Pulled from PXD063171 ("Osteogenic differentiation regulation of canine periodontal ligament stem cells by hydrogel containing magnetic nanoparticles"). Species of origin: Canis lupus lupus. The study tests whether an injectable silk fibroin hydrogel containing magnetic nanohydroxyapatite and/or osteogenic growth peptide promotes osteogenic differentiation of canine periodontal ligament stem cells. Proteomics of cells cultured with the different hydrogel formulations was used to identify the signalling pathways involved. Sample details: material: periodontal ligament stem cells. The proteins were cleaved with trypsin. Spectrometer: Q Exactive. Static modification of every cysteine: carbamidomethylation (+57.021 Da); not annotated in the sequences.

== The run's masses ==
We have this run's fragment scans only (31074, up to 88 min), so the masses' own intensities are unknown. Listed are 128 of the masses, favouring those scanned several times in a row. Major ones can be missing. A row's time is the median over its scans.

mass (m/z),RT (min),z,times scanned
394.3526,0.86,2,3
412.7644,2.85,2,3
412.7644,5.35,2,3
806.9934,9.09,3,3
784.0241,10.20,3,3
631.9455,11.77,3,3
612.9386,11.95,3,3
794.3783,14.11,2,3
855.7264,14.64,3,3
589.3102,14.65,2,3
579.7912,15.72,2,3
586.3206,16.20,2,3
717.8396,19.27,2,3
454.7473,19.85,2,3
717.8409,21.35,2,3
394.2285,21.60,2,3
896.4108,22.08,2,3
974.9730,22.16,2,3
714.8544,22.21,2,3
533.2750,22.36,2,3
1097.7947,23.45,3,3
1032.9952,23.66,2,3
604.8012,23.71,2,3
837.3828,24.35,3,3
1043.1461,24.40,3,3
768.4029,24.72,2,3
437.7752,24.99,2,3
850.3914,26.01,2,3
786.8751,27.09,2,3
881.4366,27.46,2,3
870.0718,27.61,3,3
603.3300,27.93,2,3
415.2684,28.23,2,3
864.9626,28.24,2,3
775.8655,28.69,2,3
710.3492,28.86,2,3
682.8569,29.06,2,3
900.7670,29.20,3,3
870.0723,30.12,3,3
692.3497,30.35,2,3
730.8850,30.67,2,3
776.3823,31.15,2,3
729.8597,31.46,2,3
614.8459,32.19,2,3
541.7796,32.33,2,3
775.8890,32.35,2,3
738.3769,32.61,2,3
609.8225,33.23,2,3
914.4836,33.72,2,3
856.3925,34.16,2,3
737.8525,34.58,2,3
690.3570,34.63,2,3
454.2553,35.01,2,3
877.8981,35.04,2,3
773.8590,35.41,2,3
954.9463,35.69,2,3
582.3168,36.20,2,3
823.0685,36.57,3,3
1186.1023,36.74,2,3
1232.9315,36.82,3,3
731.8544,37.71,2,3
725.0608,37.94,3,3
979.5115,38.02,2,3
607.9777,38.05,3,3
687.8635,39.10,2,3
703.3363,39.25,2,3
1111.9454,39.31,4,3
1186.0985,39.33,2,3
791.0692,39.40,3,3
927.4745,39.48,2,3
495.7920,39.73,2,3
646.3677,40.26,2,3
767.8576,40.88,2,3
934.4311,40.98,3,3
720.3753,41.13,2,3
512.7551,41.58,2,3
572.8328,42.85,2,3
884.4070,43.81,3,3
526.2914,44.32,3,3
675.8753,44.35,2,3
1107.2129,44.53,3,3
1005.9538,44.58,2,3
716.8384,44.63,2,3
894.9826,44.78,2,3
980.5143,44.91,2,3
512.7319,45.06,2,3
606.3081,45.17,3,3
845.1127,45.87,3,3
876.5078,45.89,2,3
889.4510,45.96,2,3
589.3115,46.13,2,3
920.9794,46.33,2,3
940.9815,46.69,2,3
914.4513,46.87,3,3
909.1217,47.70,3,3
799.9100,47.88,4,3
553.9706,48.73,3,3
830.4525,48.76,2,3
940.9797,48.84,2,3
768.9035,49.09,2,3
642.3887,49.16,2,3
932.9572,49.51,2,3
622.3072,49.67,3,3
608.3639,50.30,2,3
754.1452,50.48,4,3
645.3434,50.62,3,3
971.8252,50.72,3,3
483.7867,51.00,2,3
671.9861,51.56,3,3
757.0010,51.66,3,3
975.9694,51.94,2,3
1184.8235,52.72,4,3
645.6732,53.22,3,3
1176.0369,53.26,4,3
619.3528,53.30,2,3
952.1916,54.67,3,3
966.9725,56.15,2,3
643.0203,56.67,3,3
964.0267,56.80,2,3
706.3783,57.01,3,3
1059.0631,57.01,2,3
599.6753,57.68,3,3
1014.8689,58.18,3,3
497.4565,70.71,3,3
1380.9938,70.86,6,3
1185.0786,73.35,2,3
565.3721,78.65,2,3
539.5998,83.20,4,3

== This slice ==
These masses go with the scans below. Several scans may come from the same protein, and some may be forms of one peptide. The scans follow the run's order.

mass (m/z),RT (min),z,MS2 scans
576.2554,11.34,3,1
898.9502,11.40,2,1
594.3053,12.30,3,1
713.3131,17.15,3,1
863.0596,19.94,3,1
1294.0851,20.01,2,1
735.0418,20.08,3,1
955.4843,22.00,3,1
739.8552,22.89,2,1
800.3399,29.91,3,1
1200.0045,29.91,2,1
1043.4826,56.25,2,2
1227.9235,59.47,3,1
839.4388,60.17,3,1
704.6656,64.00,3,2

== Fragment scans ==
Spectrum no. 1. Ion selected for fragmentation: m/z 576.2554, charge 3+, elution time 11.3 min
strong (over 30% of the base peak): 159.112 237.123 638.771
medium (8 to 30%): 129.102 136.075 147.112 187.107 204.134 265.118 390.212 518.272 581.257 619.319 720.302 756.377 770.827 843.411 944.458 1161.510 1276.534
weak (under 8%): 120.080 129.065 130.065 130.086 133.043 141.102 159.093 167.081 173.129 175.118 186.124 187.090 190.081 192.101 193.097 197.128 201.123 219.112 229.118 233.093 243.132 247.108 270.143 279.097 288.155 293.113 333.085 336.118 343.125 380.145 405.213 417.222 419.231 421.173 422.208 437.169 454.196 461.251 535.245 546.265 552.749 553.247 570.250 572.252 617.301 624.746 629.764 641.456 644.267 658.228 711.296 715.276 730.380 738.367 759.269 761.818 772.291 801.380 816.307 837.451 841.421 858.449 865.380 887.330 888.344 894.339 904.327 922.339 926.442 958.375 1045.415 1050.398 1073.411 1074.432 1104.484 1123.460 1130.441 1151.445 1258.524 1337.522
Possible identities: {"SVTYDGCTSHTGAWGK": "99%"}
From: Collagen alpha-1(I) chain (COL1A1, Q9XSJ7)
Fragment annotation:
ion	m/z
y(1)	147.11
y(2)	204.13
y(3)	390.21
y(4)	461.25
y(5)	518.27
y(6)	619.32
y(7)	756.38
y(8)	843.41
y(8)^2	422.21
y(9)	944.46
y(10)	1104.48
y(10)^2	552.75
y(11)	1161.51
y(11)^2	581.26
y(12)	1276.53
y(12)^2	638.77
y(13)^2	720.30
y(14)^2	770.83
b(2)	187.11
b(3)	288.16
y(1)-18	129.10
y(1)-17	130.09
y(2)-18	186.12
y(7)-18	738.37
y(9)-18	926.44
y(11)-18^2	572.25
y(12)-18	1258.52
y(12)-18^2	629.76
y(13)-18^2	711.30
y(14)-18^2	761.82
b(3)-18	270.14
b(12)-18^2	624.75
a(2)	159.11
p-18^3	570.25
internal GA	129.07
internal VT-28	173.13
internal VT	201.12
internal TY-28	237.12
internal TY-18	247.11
internal TY	265.12
internal YD	279.10
internal DGC	333.09
internal YDG	336.12
internal TYD	380.15
internal TYDG	437.17
imm. C(cam)	133.04
imm. Y	136.08
imm. W	159.09
y(10)^2 13C	553.25

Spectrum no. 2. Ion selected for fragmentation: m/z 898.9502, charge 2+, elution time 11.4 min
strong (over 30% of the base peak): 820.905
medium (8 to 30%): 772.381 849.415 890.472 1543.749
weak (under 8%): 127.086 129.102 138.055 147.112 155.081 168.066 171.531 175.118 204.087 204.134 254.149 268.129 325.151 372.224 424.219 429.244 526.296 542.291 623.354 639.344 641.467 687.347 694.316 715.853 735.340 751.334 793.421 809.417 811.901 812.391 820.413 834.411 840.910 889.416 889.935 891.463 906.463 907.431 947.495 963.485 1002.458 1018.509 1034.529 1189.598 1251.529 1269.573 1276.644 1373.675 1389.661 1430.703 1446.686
Possible identities: {"VGPP(+15.99)GPSGNAGPPGPP(+15.99)GPAGK": "40%", "VGPP(+15.99)GPSGNAGPP(+15.99)GPPGPAGK": "30%", "another sequence or form": "30%"}
Too few site-determining ions to place the modification firmly.
From: Collagen alpha-1(I) chain (COL1A1, Q9XSJ7), if the peptide is right
Fragment annotation, taking the likeliest candidate:
ion	m/z
y(1)	147.11
y(2)	204.13
y(4)	372.22
y(5)	429.24
y(6)	542.29
y(7)	639.34
y(9)	793.42
y(10)	890.47
y(11)	947.50
y(14)	1189.60
y(16)	1373.68
y(16)^2	687.35
y(17)	1430.70
y(17)^2	715.85
y(18)	1543.75
y(18)^2	772.38
y(19)^2	820.91
y(20)^2	849.42
b(3)	254.15
b(5)	424.22
b(11)	907.43
y(19)-18^2	811.90
y(19)-17^2	812.39
y(20)-17^2	840.91
b(11)-18	889.42
a(2)	129.10
p-18^2	889.94
internal GP-28	127.09
internal GP	155.08
internal GPP(+15.99)	268.13
internal GPP(+15.99)G	325.15

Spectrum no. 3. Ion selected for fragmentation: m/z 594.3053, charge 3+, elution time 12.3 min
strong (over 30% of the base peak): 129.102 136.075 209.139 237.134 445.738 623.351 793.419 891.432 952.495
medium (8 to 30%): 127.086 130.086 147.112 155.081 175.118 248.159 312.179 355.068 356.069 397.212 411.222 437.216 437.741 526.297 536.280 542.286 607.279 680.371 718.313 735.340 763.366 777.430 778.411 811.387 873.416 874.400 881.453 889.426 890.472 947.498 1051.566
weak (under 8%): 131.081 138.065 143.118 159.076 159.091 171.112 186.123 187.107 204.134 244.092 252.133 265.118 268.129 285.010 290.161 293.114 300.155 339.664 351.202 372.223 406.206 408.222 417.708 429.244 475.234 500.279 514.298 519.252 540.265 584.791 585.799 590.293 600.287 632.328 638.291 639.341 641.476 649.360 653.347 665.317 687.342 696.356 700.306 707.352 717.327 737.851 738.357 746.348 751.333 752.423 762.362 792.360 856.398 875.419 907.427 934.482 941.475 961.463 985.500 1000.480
Possible identities: {"VGPPGPSGNAGPP(+15.99)GPPGPAGK": "75%", "another sequence or form": "25%"}
From: Collagen alpha-1(I) chain (COL1A1, Q9XSJ7), if the peptide is right
Fragment annotation:
ion	m/z
y(1)	147.11
y(2)	204.13
y(4)	372.22
y(5)	429.24
y(6)	526.30
y(7)	623.35
y(7)^2	312.18
y(8)	680.37
y(9)	793.42
y(9)^2	397.21
y(10)	890.47
y(10)^2	445.74
y(11)	947.50
y(16)^2	687.34
b(4)	351.20
b(5)	408.22
b(9)	763.37
b(11)	891.43
y(1)-17	130.09
y(2)-18	186.12
y(2)-17	187.11
b(9)-17	746.35
b(11)-18	873.42
b(11)-17	874.40
a(2)	129.10
internal GP-28	127.09
internal GP	155.08
internal GPP	252.13
internal GPP(+15.99)	268.13
internal PP(+15.99)GPPG	519.25

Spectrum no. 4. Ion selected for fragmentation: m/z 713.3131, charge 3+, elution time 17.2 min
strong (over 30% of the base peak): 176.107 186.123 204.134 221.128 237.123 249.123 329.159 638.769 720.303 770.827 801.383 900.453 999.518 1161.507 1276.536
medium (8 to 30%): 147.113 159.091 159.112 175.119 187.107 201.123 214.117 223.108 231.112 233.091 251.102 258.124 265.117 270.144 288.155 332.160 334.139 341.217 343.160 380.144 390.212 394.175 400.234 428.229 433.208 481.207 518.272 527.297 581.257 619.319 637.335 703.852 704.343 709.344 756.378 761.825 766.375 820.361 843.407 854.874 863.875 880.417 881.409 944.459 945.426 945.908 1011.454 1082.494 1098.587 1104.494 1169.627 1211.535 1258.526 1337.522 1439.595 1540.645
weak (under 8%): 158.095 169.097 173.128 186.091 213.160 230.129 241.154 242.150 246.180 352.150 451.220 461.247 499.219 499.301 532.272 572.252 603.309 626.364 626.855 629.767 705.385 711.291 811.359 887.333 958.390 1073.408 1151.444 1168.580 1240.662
Relative to scan 1, this peptide measures about 411.17 Da heavier. Recurring here: scan 1's y(9), y(10), y(11), y(11)^2, y(12), y(12)^2, y(13)^2 and y(14)^2.
Possible identities: {"FTYSVTYDGCTSHTGAWGK": "99%"}
From: Collagen alpha-1(I) chain (COL1A1, Q9XSJ7)
Fragment annotation:
ion	m/z
y(1)	147.11
y(2)	204.13
y(3)	390.21
y(4)	461.25
y(5)	518.27
y(6)	619.32
y(7)	756.38
y(8)	843.41
y(9)	944.46
y(10)	1104.49
y(11)	1161.51
y(11)^2	581.26
y(12)	1276.54
y(12)^2	638.77
y(13)	1439.60
y(13)^2	720.30
y(14)	1540.65
y(14)^2	770.83
y(15)^2	820.36
y(16)^2	863.88
b(2)	249.12
b(4)	499.22
y(2)-18	186.12
y(2)-17	187.11
y(11)-18^2	572.25
y(12)-18	1258.53
y(12)-18^2	629.77
y(13)-18^2	711.29
y(14)-18^2	761.83
y(15)-18^2	811.36
y(16)-18^2	854.87
b(2)-18	231.11
b(3)-18	394.18
b(4)-18	481.21
a(2)	221.13
internal VT-28	173.13
internal VT	201.12
internal YS-28	223.11
internal AW-28	230.13
internal YS-18	233.09
internal TY-28	237.12
internal YS	251.10
internal AW	258.12
internal TY	265.12
internal SVT-18	270.14
internal SVT	288.16
internal TYS-18	334.14
internal TYS	352.15
internal TYD	380.14
internal TYSV	451.22
imm. W	159.09
Further peaks fit a co-eluting peptide: NVEAMNYADIER (2+, m/z 712.83): y(1) 175.12, b(2) 214.12, b(3) 343.16, y(4) 532.27, y(5) 603.31, y(6) 766.38, y(7) 880.42, y(8) 1011.45, y(9) 1082.49, y(10) 1211.54

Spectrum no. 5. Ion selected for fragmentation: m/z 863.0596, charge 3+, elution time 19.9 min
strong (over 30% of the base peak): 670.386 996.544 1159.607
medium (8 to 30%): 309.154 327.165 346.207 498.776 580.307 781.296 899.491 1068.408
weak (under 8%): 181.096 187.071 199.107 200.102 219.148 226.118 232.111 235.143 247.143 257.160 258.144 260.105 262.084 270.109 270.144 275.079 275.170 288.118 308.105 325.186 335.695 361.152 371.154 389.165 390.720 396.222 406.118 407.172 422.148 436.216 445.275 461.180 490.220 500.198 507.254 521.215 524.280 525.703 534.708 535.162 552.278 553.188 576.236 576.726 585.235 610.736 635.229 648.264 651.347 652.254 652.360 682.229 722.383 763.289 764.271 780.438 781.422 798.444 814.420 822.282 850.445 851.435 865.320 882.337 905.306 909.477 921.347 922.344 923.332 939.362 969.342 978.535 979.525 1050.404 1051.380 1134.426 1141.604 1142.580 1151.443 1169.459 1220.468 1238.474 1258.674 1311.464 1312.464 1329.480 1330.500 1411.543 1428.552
Possible identities: {"VFCNMETGETCVYPTQPQVAQK": "99%"}
From: Collagen alpha-1(I) chain (COL1A1, Q9XSJ7)
Fragment annotation:
ion	m/z
y(2)	275.17
y(3)	346.21
y(4)	445.28
y(6)	670.39
y(6)^2	335.70
y(7)	798.44
y(8)	899.49
y(9)	996.54
y(9)^2	498.78
y(10)	1159.61
y(10)^2	580.31
y(11)	1258.67
b(2)	247.14
b(3)	407.17
b(4)	521.22
b(5)	652.25
b(6)	781.30
b(7)	882.34
b(8)	939.36
b(9)	1068.41
b(10)	1169.46
b(11)	1329.48
b(12)	1428.55
y(2)-18	257.16
y(2)-17	258.14
y(7)-17	781.42
y(9)-18	978.54
y(9)-17	979.53
y(10)-18	1141.60
y(10)-17	1142.58
b(3)-18	389.17
b(5)-17	635.23
b(6)-18	763.29
b(6)-17	764.27
b(7)-17	865.32
b(8)-18	921.35
b(8)-17	922.34
b(9)-18	1050.40
b(9)-17	1051.38
b(10)-18	1151.44
b(11)-18	1311.46
b(11)-17	1312.46
a(2)	219.15
internal PT-18	181.10
internal GE	187.07
internal PT	199.11
internal AQ	200.10
internal QP	226.12
internal CV-28	232.11
internal CV	260.11
internal TC	262.08
internal ETG-18	270.11
internal CN	275.08
internal ETG	288.12
internal FC	308.11
internal PTQ-18	309.15
internal PQV	325.19
internal PTQ	327.17
internal TCV	361.15
internal PQVA	396.22
internal CNM	406.12
internal FCN	422.15
internal PQVAQ	524.28
internal CNME	535.16
internal PTQPQ	552.28
internal FCNM	553.19
internal PTQPQV	651.35

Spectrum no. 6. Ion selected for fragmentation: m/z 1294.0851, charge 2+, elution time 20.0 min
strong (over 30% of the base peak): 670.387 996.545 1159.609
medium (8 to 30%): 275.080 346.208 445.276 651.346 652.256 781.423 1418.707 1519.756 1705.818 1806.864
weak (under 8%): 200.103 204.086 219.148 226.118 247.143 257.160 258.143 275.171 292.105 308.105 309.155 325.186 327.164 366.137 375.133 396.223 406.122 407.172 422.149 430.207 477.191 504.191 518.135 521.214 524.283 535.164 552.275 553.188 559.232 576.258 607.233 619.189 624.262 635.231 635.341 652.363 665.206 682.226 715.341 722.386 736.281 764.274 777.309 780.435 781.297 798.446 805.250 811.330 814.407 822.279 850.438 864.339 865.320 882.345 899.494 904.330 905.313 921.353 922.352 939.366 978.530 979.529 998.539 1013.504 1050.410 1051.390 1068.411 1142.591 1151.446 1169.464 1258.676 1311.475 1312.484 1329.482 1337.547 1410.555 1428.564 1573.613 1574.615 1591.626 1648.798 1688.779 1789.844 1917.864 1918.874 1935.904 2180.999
Same neutral mass as scan 5, in a different charge state and at about the same time. Recurring here: scan 5's y(3), y(4), y(6), y(7), y(8), y(9), y(10) and y(11).
Possible identities: {"VFCNMETGETCVYPTQPQVAQK": "99%"}
From: Collagen alpha-1(I) chain (COL1A1, Q9XSJ7)
Fragment annotation:
ion	m/z
y(2)	275.17
y(3)	346.21
y(4)	445.28
y(6)	670.39
y(7)	798.45
y(8)	899.49
y(9)	996.55
y(10)	1159.61
y(11)	1258.68
y(12)	1418.71
y(13)	1519.76
y(14)	1648.80
y(15)	1705.82
y(16)	1806.86
y(17)	1935.90
y(19)	2181.00
b(2)	247.14
b(3)	407.17
b(4)	521.21
b(5)	652.26
b(6)	781.30
b(7)	882.35
b(8)	939.37
b(9)	1068.41
b(10)	1169.46
b(11)	1329.48
b(12)	1428.56
b(13)	1591.63
y(2)-18	257.16
y(2)-17	258.14
y(7)-17	781.42
y(9)-18	978.53
y(10)-17	1142.59
y(15)-17	1688.78
y(16)-17	1789.84
y(17)-17	1918.87
b(4)-17	504.19
b(5)-17	635.23
b(6)-17	764.27
b(7)-18	864.34
b(7)-17	865.32
b(8)-18	921.35
b(9)-17	1051.39
b(10)-18	1151.45
b(11)-18	1311.48
b(12)-18	1410.56
b(13)-18	1573.61
a(2)	219.15
a(5)	624.26
internal AQ	200.10
internal QP	226.12
internal CN	275.08
internal FC	308.11
internal PTQ-18	309.16
internal PQV	325.19
internal PTQ	327.16
internal NME	375.13
internal PQVA	396.22
internal CNM	406.12
internal FCN	422.15
internal PQVAQ	524.28
internal CNME	535.16
internal PTQPQ	552.28
internal FCNM	553.19
internal PTQPQV	651.35
b(11)-18 13C	1312.48
b(13)-18 13C	1574.62

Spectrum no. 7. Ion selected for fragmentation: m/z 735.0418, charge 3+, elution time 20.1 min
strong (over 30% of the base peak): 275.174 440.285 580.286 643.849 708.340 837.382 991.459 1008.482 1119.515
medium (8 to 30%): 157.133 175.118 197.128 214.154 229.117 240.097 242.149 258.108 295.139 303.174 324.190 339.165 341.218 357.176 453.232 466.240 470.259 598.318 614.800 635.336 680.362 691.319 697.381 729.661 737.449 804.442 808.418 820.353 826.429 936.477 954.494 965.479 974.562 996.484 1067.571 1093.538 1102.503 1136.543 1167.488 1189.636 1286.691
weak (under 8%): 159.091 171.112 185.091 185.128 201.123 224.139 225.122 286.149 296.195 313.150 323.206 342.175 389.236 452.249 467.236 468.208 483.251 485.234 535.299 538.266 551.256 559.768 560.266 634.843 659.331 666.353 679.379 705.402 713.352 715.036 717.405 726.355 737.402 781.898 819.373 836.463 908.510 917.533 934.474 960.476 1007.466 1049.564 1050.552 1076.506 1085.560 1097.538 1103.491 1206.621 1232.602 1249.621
Possible identities: {"QLVEQVEQIQK(+43.01)EQNYQR": "90%"}
From: Transmembrane p24 trafficking protein 9 (TMED9, A0A8C0M7W2)
Fragment annotation:
ion	m/z
y(1)	175.12
y(2)	303.17
y(3)	466.24
y(4)	580.29
y(5)	708.34
y(6)	837.38
y(7)	1008.48
y(8)	1136.54
y(9)	1249.62
b(2)	242.15
b(3)	341.22
b(4)	470.26
b(5)	598.32
b(6)	697.38
b(7)	826.43
b(8)	954.49
b(9)	1067.57
y(2)-17	286.15
y(5)-17	691.32
y(6)-18	819.37
y(6)-17	820.35
y(7)-17	991.46
y(8)-17	1119.52
y(8)-18^2	559.77
y(8)-17^2	560.27
y(9)-17	1232.60
b(2)-18	224.14
b(2)-17	225.12
b(3)-18	323.21
b(3)-17	324.19
b(4)-18	452.25
b(4)-17	453.23
b(6)-18	679.38
b(6)-17	680.36
b(7)-18	808.42
b(8)-18	936.48
b(9)-18	1049.56
b(9)-17	1050.55
a(2)	214.15
internal VE-28	201.12
internal VE	229.12
internal EQ-18	240.10
internal EQ	258.11
internal VEQ-18	339.17
internal VEQ	357.18
internal QVEQ	485.23

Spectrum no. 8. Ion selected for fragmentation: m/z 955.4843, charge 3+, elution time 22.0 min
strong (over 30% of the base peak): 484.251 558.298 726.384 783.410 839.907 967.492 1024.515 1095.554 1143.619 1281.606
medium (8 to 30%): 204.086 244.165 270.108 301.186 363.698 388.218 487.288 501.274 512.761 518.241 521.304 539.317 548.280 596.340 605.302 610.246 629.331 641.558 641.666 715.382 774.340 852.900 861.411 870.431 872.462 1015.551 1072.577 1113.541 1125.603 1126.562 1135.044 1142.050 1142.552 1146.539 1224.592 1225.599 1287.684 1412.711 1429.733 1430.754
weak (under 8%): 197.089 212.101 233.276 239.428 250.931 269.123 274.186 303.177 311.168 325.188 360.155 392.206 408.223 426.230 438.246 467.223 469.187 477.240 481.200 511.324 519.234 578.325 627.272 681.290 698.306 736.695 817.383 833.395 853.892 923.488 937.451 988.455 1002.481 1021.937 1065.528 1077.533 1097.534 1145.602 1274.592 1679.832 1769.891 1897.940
Possible identities: {"GLTGPIGPPGPAGAPGDK(+43.01)GEAGPSGPAGPTGAR": "90%"}
From: Collagen alpha-1(I) chain (COL1A1, Q9XSJ7)
Fragment annotation:
ion	m/z
y(3)	303.18
y(5)	501.27
y(6)	558.30
y(7)	629.33
y(8)	726.38
y(8)^2	363.70
y(9)	783.41
y(9)^2	392.21
y(10)	870.43
y(11)	967.49
y(11)^2	484.25
y(12)	1024.52
y(12)^2	512.76
y(13)	1095.55
y(13)^2	548.28
y(14)	1224.59
y(15)	1281.61
y(19)^2	861.41
y(26)^2	1135.04
b(5)	426.23
b(6)	539.32
b(7)	596.34
b(12)	1015.55
b(13)	1072.58
b(14)	1143.62
b(17)	1412.71
b(20)	1769.89
b(22)	1897.94
y(13)-18	1077.53
y(19)-17^2	852.90
b(4)-18	311.17
b(5)-18	408.22
b(6)-18	521.30
b(7)-18	578.33
b(14)-18	1125.60
a(3)	244.17
a(6)	511.32
internal PGD	270.11
internal GPIG	325.19
internal PSGPAG	467.22
internal PGDK(+43.01)GE	627.27
y(14) 13C	1225.60

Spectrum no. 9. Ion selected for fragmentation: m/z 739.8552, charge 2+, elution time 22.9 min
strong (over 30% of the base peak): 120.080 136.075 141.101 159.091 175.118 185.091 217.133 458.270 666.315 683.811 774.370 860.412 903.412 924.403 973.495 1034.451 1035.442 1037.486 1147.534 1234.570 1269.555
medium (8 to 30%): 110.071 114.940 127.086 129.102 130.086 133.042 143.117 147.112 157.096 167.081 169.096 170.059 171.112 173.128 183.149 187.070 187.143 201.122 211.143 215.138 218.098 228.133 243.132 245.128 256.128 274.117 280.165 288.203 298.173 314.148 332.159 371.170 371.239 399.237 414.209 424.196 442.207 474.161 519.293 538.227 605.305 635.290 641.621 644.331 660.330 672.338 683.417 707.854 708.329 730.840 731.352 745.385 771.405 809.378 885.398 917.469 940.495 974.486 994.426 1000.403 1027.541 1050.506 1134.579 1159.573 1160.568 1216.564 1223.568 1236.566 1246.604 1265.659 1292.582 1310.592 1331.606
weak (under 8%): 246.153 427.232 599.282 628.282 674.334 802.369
Possible identities: {"FPSLMENSDSPVR": "90%"}
From: Supervillin (SVIL, A0A8I3NBR0)
Fragment annotation:
ion	m/z
y(1)	175.12
y(3)	371.24
y(4)	458.27
y(6)	660.33
y(7)	774.37
y(8)	903.41
y(9)	1034.45
y(10)	1147.53
y(11)	1234.57
y(12)	1331.61
y(12)^2	666.32
b(2)	245.13
b(3)	332.16
y(8)-18	885.40
y(11)-18	1216.56
b(3)-18	314.15
b(4)-18	427.23
a(2)	217.13
p-18^2	730.84
internal PSL-18	280.17
internal PSL	298.17
imm. F	120.08

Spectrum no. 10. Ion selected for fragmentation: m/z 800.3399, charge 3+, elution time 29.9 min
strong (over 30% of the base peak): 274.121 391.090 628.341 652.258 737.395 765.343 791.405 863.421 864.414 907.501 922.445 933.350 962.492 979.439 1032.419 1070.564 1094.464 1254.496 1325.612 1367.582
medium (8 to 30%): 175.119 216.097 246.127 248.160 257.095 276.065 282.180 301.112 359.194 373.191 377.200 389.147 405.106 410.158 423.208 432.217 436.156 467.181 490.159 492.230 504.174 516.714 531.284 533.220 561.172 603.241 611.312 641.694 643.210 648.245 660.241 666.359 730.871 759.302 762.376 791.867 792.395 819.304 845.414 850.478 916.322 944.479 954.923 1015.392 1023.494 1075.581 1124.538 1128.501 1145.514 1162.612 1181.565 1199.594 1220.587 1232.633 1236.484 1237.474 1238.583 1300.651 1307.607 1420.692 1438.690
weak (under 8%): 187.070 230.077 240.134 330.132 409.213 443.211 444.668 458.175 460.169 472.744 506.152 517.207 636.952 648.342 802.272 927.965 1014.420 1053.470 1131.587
Possible identities: {"ICVCDNGNVLCDDVICDETK": "99%"}
From: Collagen alpha-1(I) chain (COL1A1, Q9XSJ7)
Fragment annotation:
ion	m/z
y(2)	248.16
y(3)	377.20
y(4)	492.23
y(5)	652.26
y(6)	765.34
y(7)	864.41
y(8)	979.44
y(9)	1094.46
y(10)	1254.50
y(11)	1367.58
b(2)	274.12
b(3)	373.19
b(4)	533.22
b(5)	648.25
b(7)	819.30
b(8)	933.35
b(9)	1032.42
b(10)	1145.51
y(3)-18	359.19
y(10)-18	1236.48
y(10)-17	1237.47
b(8)-17	916.32
b(9)-18	1014.42
b(9)-17	1015.39
a(2)	246.13
internal DDV	330.13
internal LCD	389.15
internal CDD	391.09
internal CDE	405.11
internal DDVI	443.21
internal CDDV	490.16
internal LCDD	504.17
internal CDET	506.15

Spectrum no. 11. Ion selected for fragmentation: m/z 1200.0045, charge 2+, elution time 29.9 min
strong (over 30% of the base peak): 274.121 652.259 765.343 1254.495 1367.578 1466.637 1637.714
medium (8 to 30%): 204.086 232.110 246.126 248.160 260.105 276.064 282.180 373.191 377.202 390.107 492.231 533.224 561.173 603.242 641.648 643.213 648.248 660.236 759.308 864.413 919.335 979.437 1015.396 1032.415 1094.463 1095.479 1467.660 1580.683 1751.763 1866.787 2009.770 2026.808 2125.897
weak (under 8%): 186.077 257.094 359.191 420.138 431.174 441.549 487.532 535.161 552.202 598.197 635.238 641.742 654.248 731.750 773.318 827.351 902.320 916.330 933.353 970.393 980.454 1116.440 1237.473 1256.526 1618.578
The same neutral mass as scan 10, at another charge and at about the same time. The peaks in common include that scan's y(4), y(5), y(6), y(7), y(8), y(9), y(10) and y(11).
Possible identities: {"ICVCDNGNVLCDDVICDETK": "99%"}
From: Collagen alpha-1(I) chain (COL1A1, Q9XSJ7)
Fragment annotation:
ion	m/z
y(2)	248.16
y(3)	377.20
y(4)	492.23
y(5)	652.26
y(6)	765.34
y(7)	864.41
y(8)	979.44
y(9)	1094.46
y(10)	1254.50
y(11)	1367.58
y(12)	1466.64
y(13)	1580.68
y(14)	1637.71
y(15)	1751.76
y(16)	1866.79
y(17)	2026.81
y(18)	2125.90
b(2)	274.12
b(3)	373.19
b(4)	533.22
b(5)	648.25
b(8)	933.35
b(9)	1032.42
y(3)-18	359.19
y(5)-17	635.24
y(10)-17	1237.47
y(17)-17	2009.77
b(8)-17	916.33
b(9)-17	1015.40
a(2)	246.13
internal CV-28	232.11
internal CV	260.11
internal CD	276.06
internal CDN	390.11
internal CVC	420.14
internal CVCD	535.16

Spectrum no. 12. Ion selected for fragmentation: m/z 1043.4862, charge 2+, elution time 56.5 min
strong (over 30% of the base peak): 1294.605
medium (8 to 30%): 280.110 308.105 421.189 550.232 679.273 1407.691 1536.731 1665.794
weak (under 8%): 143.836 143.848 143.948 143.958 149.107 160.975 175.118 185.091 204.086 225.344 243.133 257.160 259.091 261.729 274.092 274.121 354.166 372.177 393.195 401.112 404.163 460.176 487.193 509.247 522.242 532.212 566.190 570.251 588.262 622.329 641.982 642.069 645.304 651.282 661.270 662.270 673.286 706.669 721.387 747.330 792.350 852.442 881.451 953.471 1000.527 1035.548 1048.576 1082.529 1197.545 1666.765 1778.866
Possible identities: {"CFIEEIPDETMVIGNYR": "99%"}
From: Transmembrane p24 trafficking protein 9 (TMED9, A0A8C0M7W2)
Fragment annotation:
ion	m/z
y(1)	175.12
y(4)	509.25
y(5)	622.33
y(6)	721.39
y(7)	852.44
y(8)	953.47
y(9)	1082.53
y(10)	1197.55
y(11)	1294.61
y(12)	1407.69
y(13)	1536.73
y(14)	1665.79
y(15)	1778.87
b(2)	308.11
b(3)	421.19
b(4)	550.23
b(5)	679.27
b(6)	792.35
b(5)-18	661.27
a(2)	280.11
a(3)	393.20
a(5)	651.28
internal IE	243.13
internal EE	259.09
internal IEE-18	354.17
internal IEE	372.18
internal PDETMV	673.29

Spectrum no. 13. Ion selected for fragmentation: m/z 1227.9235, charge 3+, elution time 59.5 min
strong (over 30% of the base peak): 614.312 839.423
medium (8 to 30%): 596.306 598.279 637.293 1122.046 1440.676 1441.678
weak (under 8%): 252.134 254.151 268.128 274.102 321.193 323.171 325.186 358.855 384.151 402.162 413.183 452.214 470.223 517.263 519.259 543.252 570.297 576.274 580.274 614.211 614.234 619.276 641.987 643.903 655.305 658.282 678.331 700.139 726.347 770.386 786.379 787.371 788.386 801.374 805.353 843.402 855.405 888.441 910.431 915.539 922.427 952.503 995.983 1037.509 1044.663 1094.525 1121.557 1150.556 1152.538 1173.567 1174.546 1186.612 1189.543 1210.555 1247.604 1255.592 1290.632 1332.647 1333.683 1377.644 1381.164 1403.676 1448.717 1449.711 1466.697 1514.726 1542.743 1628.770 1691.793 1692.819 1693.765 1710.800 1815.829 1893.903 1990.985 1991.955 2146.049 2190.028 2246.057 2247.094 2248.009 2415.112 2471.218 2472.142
Possible identities: {"TGDAGPVGP(+15.99)PGPP(+15.99)GPPGPPGPPSGGFDFSFLPQPP(+15.99)QEK": "15%", "TGDAGPVGPP(+15.99)GPPGP(+15.99)PGPPGPPSGGFDFSFLPQPP(+15.99)QEK": "10%", "TGDAGPVGP(+15.99)PGPPGPP(+15.99)GPPGPPSGGFDFSFLPQPP(+15.99)QEK": "10%", "another sequence or form": "65%"}
Too few site-determining ions to place the modification firmly.
From: Collagen alpha-1(I) chain (COL1A1, Q9XSJ7), if the peptide is right
Fragment annotation, taking the likeliest candidate:
ion	m/z
y(4)	517.26
y(5)	614.31
y(7)	839.42
y(8)	952.50
y(10)	1186.61
y(11)	1333.68
y(12)	1448.72
y(15)^2	855.41
y(17)	1893.90
y(18)	1990.99
y(18)^2	995.98
y(21)^2	1121.56
y(31)^2	1542.74
b(3)	274.10
b(5)	402.16
b(7)	598.28
b(8)	655.31
b(11)	922.43
b(14)	1189.54
b(17)	1440.68
b(20)	1691.79
y(5)-18	596.31
y(15)-17	1692.82
b(5)-18	384.15
b(7)-18	580.27
b(8)-18	637.29
internal PGP	252.13
internal GPV	254.15
internal GP(+15.99)P	268.13
internal PQP	323.17
internal AGPV	325.19
internal PGPP(+15.99)GP	519.26
b(17) 13C	1441.68

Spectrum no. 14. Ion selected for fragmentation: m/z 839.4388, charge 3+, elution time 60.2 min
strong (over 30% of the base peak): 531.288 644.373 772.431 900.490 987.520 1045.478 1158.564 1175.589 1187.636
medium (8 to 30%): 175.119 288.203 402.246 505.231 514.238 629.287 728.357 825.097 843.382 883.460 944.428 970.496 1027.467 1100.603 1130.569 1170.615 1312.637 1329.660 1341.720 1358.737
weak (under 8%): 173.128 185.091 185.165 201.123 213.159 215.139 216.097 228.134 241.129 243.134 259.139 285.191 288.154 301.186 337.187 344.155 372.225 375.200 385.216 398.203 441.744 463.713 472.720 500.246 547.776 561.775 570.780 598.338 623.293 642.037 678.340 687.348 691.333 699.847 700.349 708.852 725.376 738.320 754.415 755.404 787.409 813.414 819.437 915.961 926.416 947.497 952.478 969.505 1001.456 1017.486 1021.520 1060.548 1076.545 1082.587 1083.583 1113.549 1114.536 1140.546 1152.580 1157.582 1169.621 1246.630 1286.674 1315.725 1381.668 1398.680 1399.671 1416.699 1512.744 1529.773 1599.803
Possible identities: {"DRDLEVDTTLK(+43.01)SLSQQIENIR": "90%"}
From: Collagen alpha-1(I) chain (COL1A1, Q9XSJ7)
Fragment annotation:
ion	m/z
y(1)	175.12
y(2)	288.20
y(3)	402.25
y(4)	531.29
y(5)	644.37
y(6)	772.43
y(7)	900.49
y(8)	987.52
y(9)	1100.60
y(10)	1187.64
y(11)	1358.74
b(4)	500.25
b(5)	629.29
b(6)	728.36
b(7)	843.38
b(8)	944.43
b(8)^2	472.72
b(9)	1045.48
b(10)	1158.56
b(11)	1329.66
b(12)	1416.70
b(12)^2	708.85
b(13)	1529.77
y(3)-17	385.22
y(6)-18	754.42
y(6)-17	755.40
y(7)-17	883.46
y(7)-18^2	441.74
y(8)-18	969.51
y(8)-17	970.50
y(9)-18	1082.59
y(9)-17	1083.58
y(10)-18	1169.62
y(10)-17	1170.62
y(11)-17	1341.72
b(8)-18	926.42
b(8)-18^2	463.71
b(9)-18	1027.47
b(9)-18^2	514.24
b(10)-18	1140.55
b(10)-18^2	570.78
b(11)-17	1312.64
b(12)-18	1398.68
b(12)-17	1399.67
b(12)-18^2	699.85
b(13)-17	1512.74
a(9)	1017.49
a(10)	1130.57
internal SL-28	173.13
internal SL	201.12
internal TL	215.14
internal SQ	216.10
internal NI	228.13
internal K(+43.01)S-18	241.13
internal LE	243.13
internal K(+43.01)S	259.14
internal LK(+43.01)	285.19
internal SLS	288.15
internal SQQ	344.16
internal LK(+43.01)S	372.23

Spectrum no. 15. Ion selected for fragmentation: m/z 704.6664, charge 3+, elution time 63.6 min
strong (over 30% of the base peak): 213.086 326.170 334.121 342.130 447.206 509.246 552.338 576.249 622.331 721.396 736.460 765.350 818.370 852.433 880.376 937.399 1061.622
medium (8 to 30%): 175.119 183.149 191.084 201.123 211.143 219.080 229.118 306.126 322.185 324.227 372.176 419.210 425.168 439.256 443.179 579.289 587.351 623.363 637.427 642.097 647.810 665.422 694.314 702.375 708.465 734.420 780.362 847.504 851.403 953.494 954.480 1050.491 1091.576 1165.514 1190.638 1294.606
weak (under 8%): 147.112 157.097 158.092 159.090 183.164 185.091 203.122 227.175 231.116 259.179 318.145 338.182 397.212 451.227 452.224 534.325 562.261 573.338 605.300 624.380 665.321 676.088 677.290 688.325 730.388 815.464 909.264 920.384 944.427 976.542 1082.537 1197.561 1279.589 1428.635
Compared with scan 12, this peptide measures about 26.02 Da heavier. The peaks in common include scan 12's y(1), y(4), y(5), y(6), y(7), y(9), y(10) and y(11). Moved by the same mass: scan 12's b(2) to 334.12, b(3) to 447.21, b(4) to 576.25, b(6) to 818.37.
Possible identities: {"(+26.02)-CFIEEIPDETMVIGNYR": "90%"}
From: Transmembrane p24 trafficking protein 9 (TMED9, A0A8C0M7W2)
Fragment annotation:
ion	m/z
y(1)	175.12
y(2)	338.18
y(3)	452.22
y(4)	509.25
y(5)	622.33
y(6)	721.40
y(7)	852.43
y(8)	953.49
y(9)	1082.54
y(10)	1197.56
y(11)	1294.61
y(11)^2	647.81
b(2)	334.12
b(3)	447.21
b(4)	576.25
b(6)	818.37
y(1)-17	158.09
y(5)-17	605.30
a(2)	306.13
a(3)	419.21
internal IPD	326.17
internal PDE	342.13
internal IEE	372.18
internal PDET	443.18

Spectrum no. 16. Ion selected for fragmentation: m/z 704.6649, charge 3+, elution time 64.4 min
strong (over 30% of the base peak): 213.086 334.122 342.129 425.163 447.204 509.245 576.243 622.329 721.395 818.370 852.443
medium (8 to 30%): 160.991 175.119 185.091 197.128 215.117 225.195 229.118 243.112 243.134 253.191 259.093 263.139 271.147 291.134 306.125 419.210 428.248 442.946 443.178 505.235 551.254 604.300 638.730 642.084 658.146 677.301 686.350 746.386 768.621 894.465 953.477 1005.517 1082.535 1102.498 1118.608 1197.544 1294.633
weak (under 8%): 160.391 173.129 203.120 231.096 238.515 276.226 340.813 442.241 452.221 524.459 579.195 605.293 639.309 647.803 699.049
Same precursor as scan 15. Recurring here: scan 15's y(5), y(6), y(7), y(8), y(9), y(10), y(11) and y(11)^2.
Possible identities: {"(+26.02)-CFIEEIPDETMVIGNYR": "90%"}
From: Transmembrane p24 trafficking protein 9 (TMED9, A0A8C0M7W2)
Fragment annotation:
ion	m/z
y(1)	175.12
y(3)	452.22
y(4)	509.25
y(5)	622.33
y(6)	721.40
y(7)	852.44
y(8)	953.48
y(9)	1082.54
y(10)	1197.54
y(11)	1294.63
y(11)^2	647.80
b(2)	334.12
b(3)	447.20
b(4)	576.24
b(6)	818.37
y(5)-17	605.29
a(2)	306.13
a(3)	419.21
internal PD-28	185.09
internal PD	213.09
internal ET	231.10
internal IE	243.13
internal EE	259.09
internal PDE	342.13
internal PDET	443.18

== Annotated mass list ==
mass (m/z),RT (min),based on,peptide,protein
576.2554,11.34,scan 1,SVTYDGCTSHTGAWGK,COL1A1
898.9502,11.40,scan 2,VGPP(+15.99)GPSGNAGPPGPP(+15.99)GPAGK (only a guess),"COL1A1, if the peptide is right"
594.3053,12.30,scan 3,VGPPGPSGNAGPP(+15.99)GPPGPAGK (uncertain),"COL1A1, if the peptide is right"
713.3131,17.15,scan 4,FTYSVTYDGCTSHTGAWGK,COL1A1
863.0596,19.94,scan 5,VFCNMETGETCVYPTQPQVAQK,COL1A1
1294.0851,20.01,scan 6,VFCNMETGETCVYPTQPQVAQK,COL1A1
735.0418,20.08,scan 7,QLVEQVEQIQK(+43.01)EQNYQR,TMED9
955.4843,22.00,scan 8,GLTGPIGPPGPAGAPGDK(+43.01)GEAGPSGPAGPTGAR,COL1A1
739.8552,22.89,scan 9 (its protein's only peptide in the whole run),FPSLMENSDSPVR,SVIL (rests on one peptide)
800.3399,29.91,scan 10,ICVCDNGNVLCDDVICDETK,COL1A1
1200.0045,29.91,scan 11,ICVCDNGNVLCDDVICDETK,COL1A1
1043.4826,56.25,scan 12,CFIEEIPDETMVIGNYR,TMED9
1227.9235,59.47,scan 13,TGDAGPVGP(+15.99)PGPP(+15.99)GPPGPPGPPSGGFDFSFLPQPP(+15.99)QEK (only a guess),"COL1A1, if the peptide is right"
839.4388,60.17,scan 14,DRDLEVDTTLK(+43.01)SLSQQIENIR,COL1A1
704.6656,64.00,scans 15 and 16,(+26.02)-CFIEEIPDETMVIGNYR,TMED9

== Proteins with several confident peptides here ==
- Scans 1, 4, 5, 6, 8, 10, 11 and 14: 6 peptides of Collagen alpha-1(I) chain (COL1A1, Q9XSJ7). These scans cover residues 56-75, 760-792, 1222-1242, 1285-1306 and 1402-1420 of its 1460 residues. Scans 2, 3 and 13 may belong here too.
- Scans 7, 12, 15 and 16: 2 peptides of Transmembrane p24 trafficking protein 9 (TMED9, A0A8C0M7W2). These scans cover residues 49-65 and 170-186 of its 235 residues.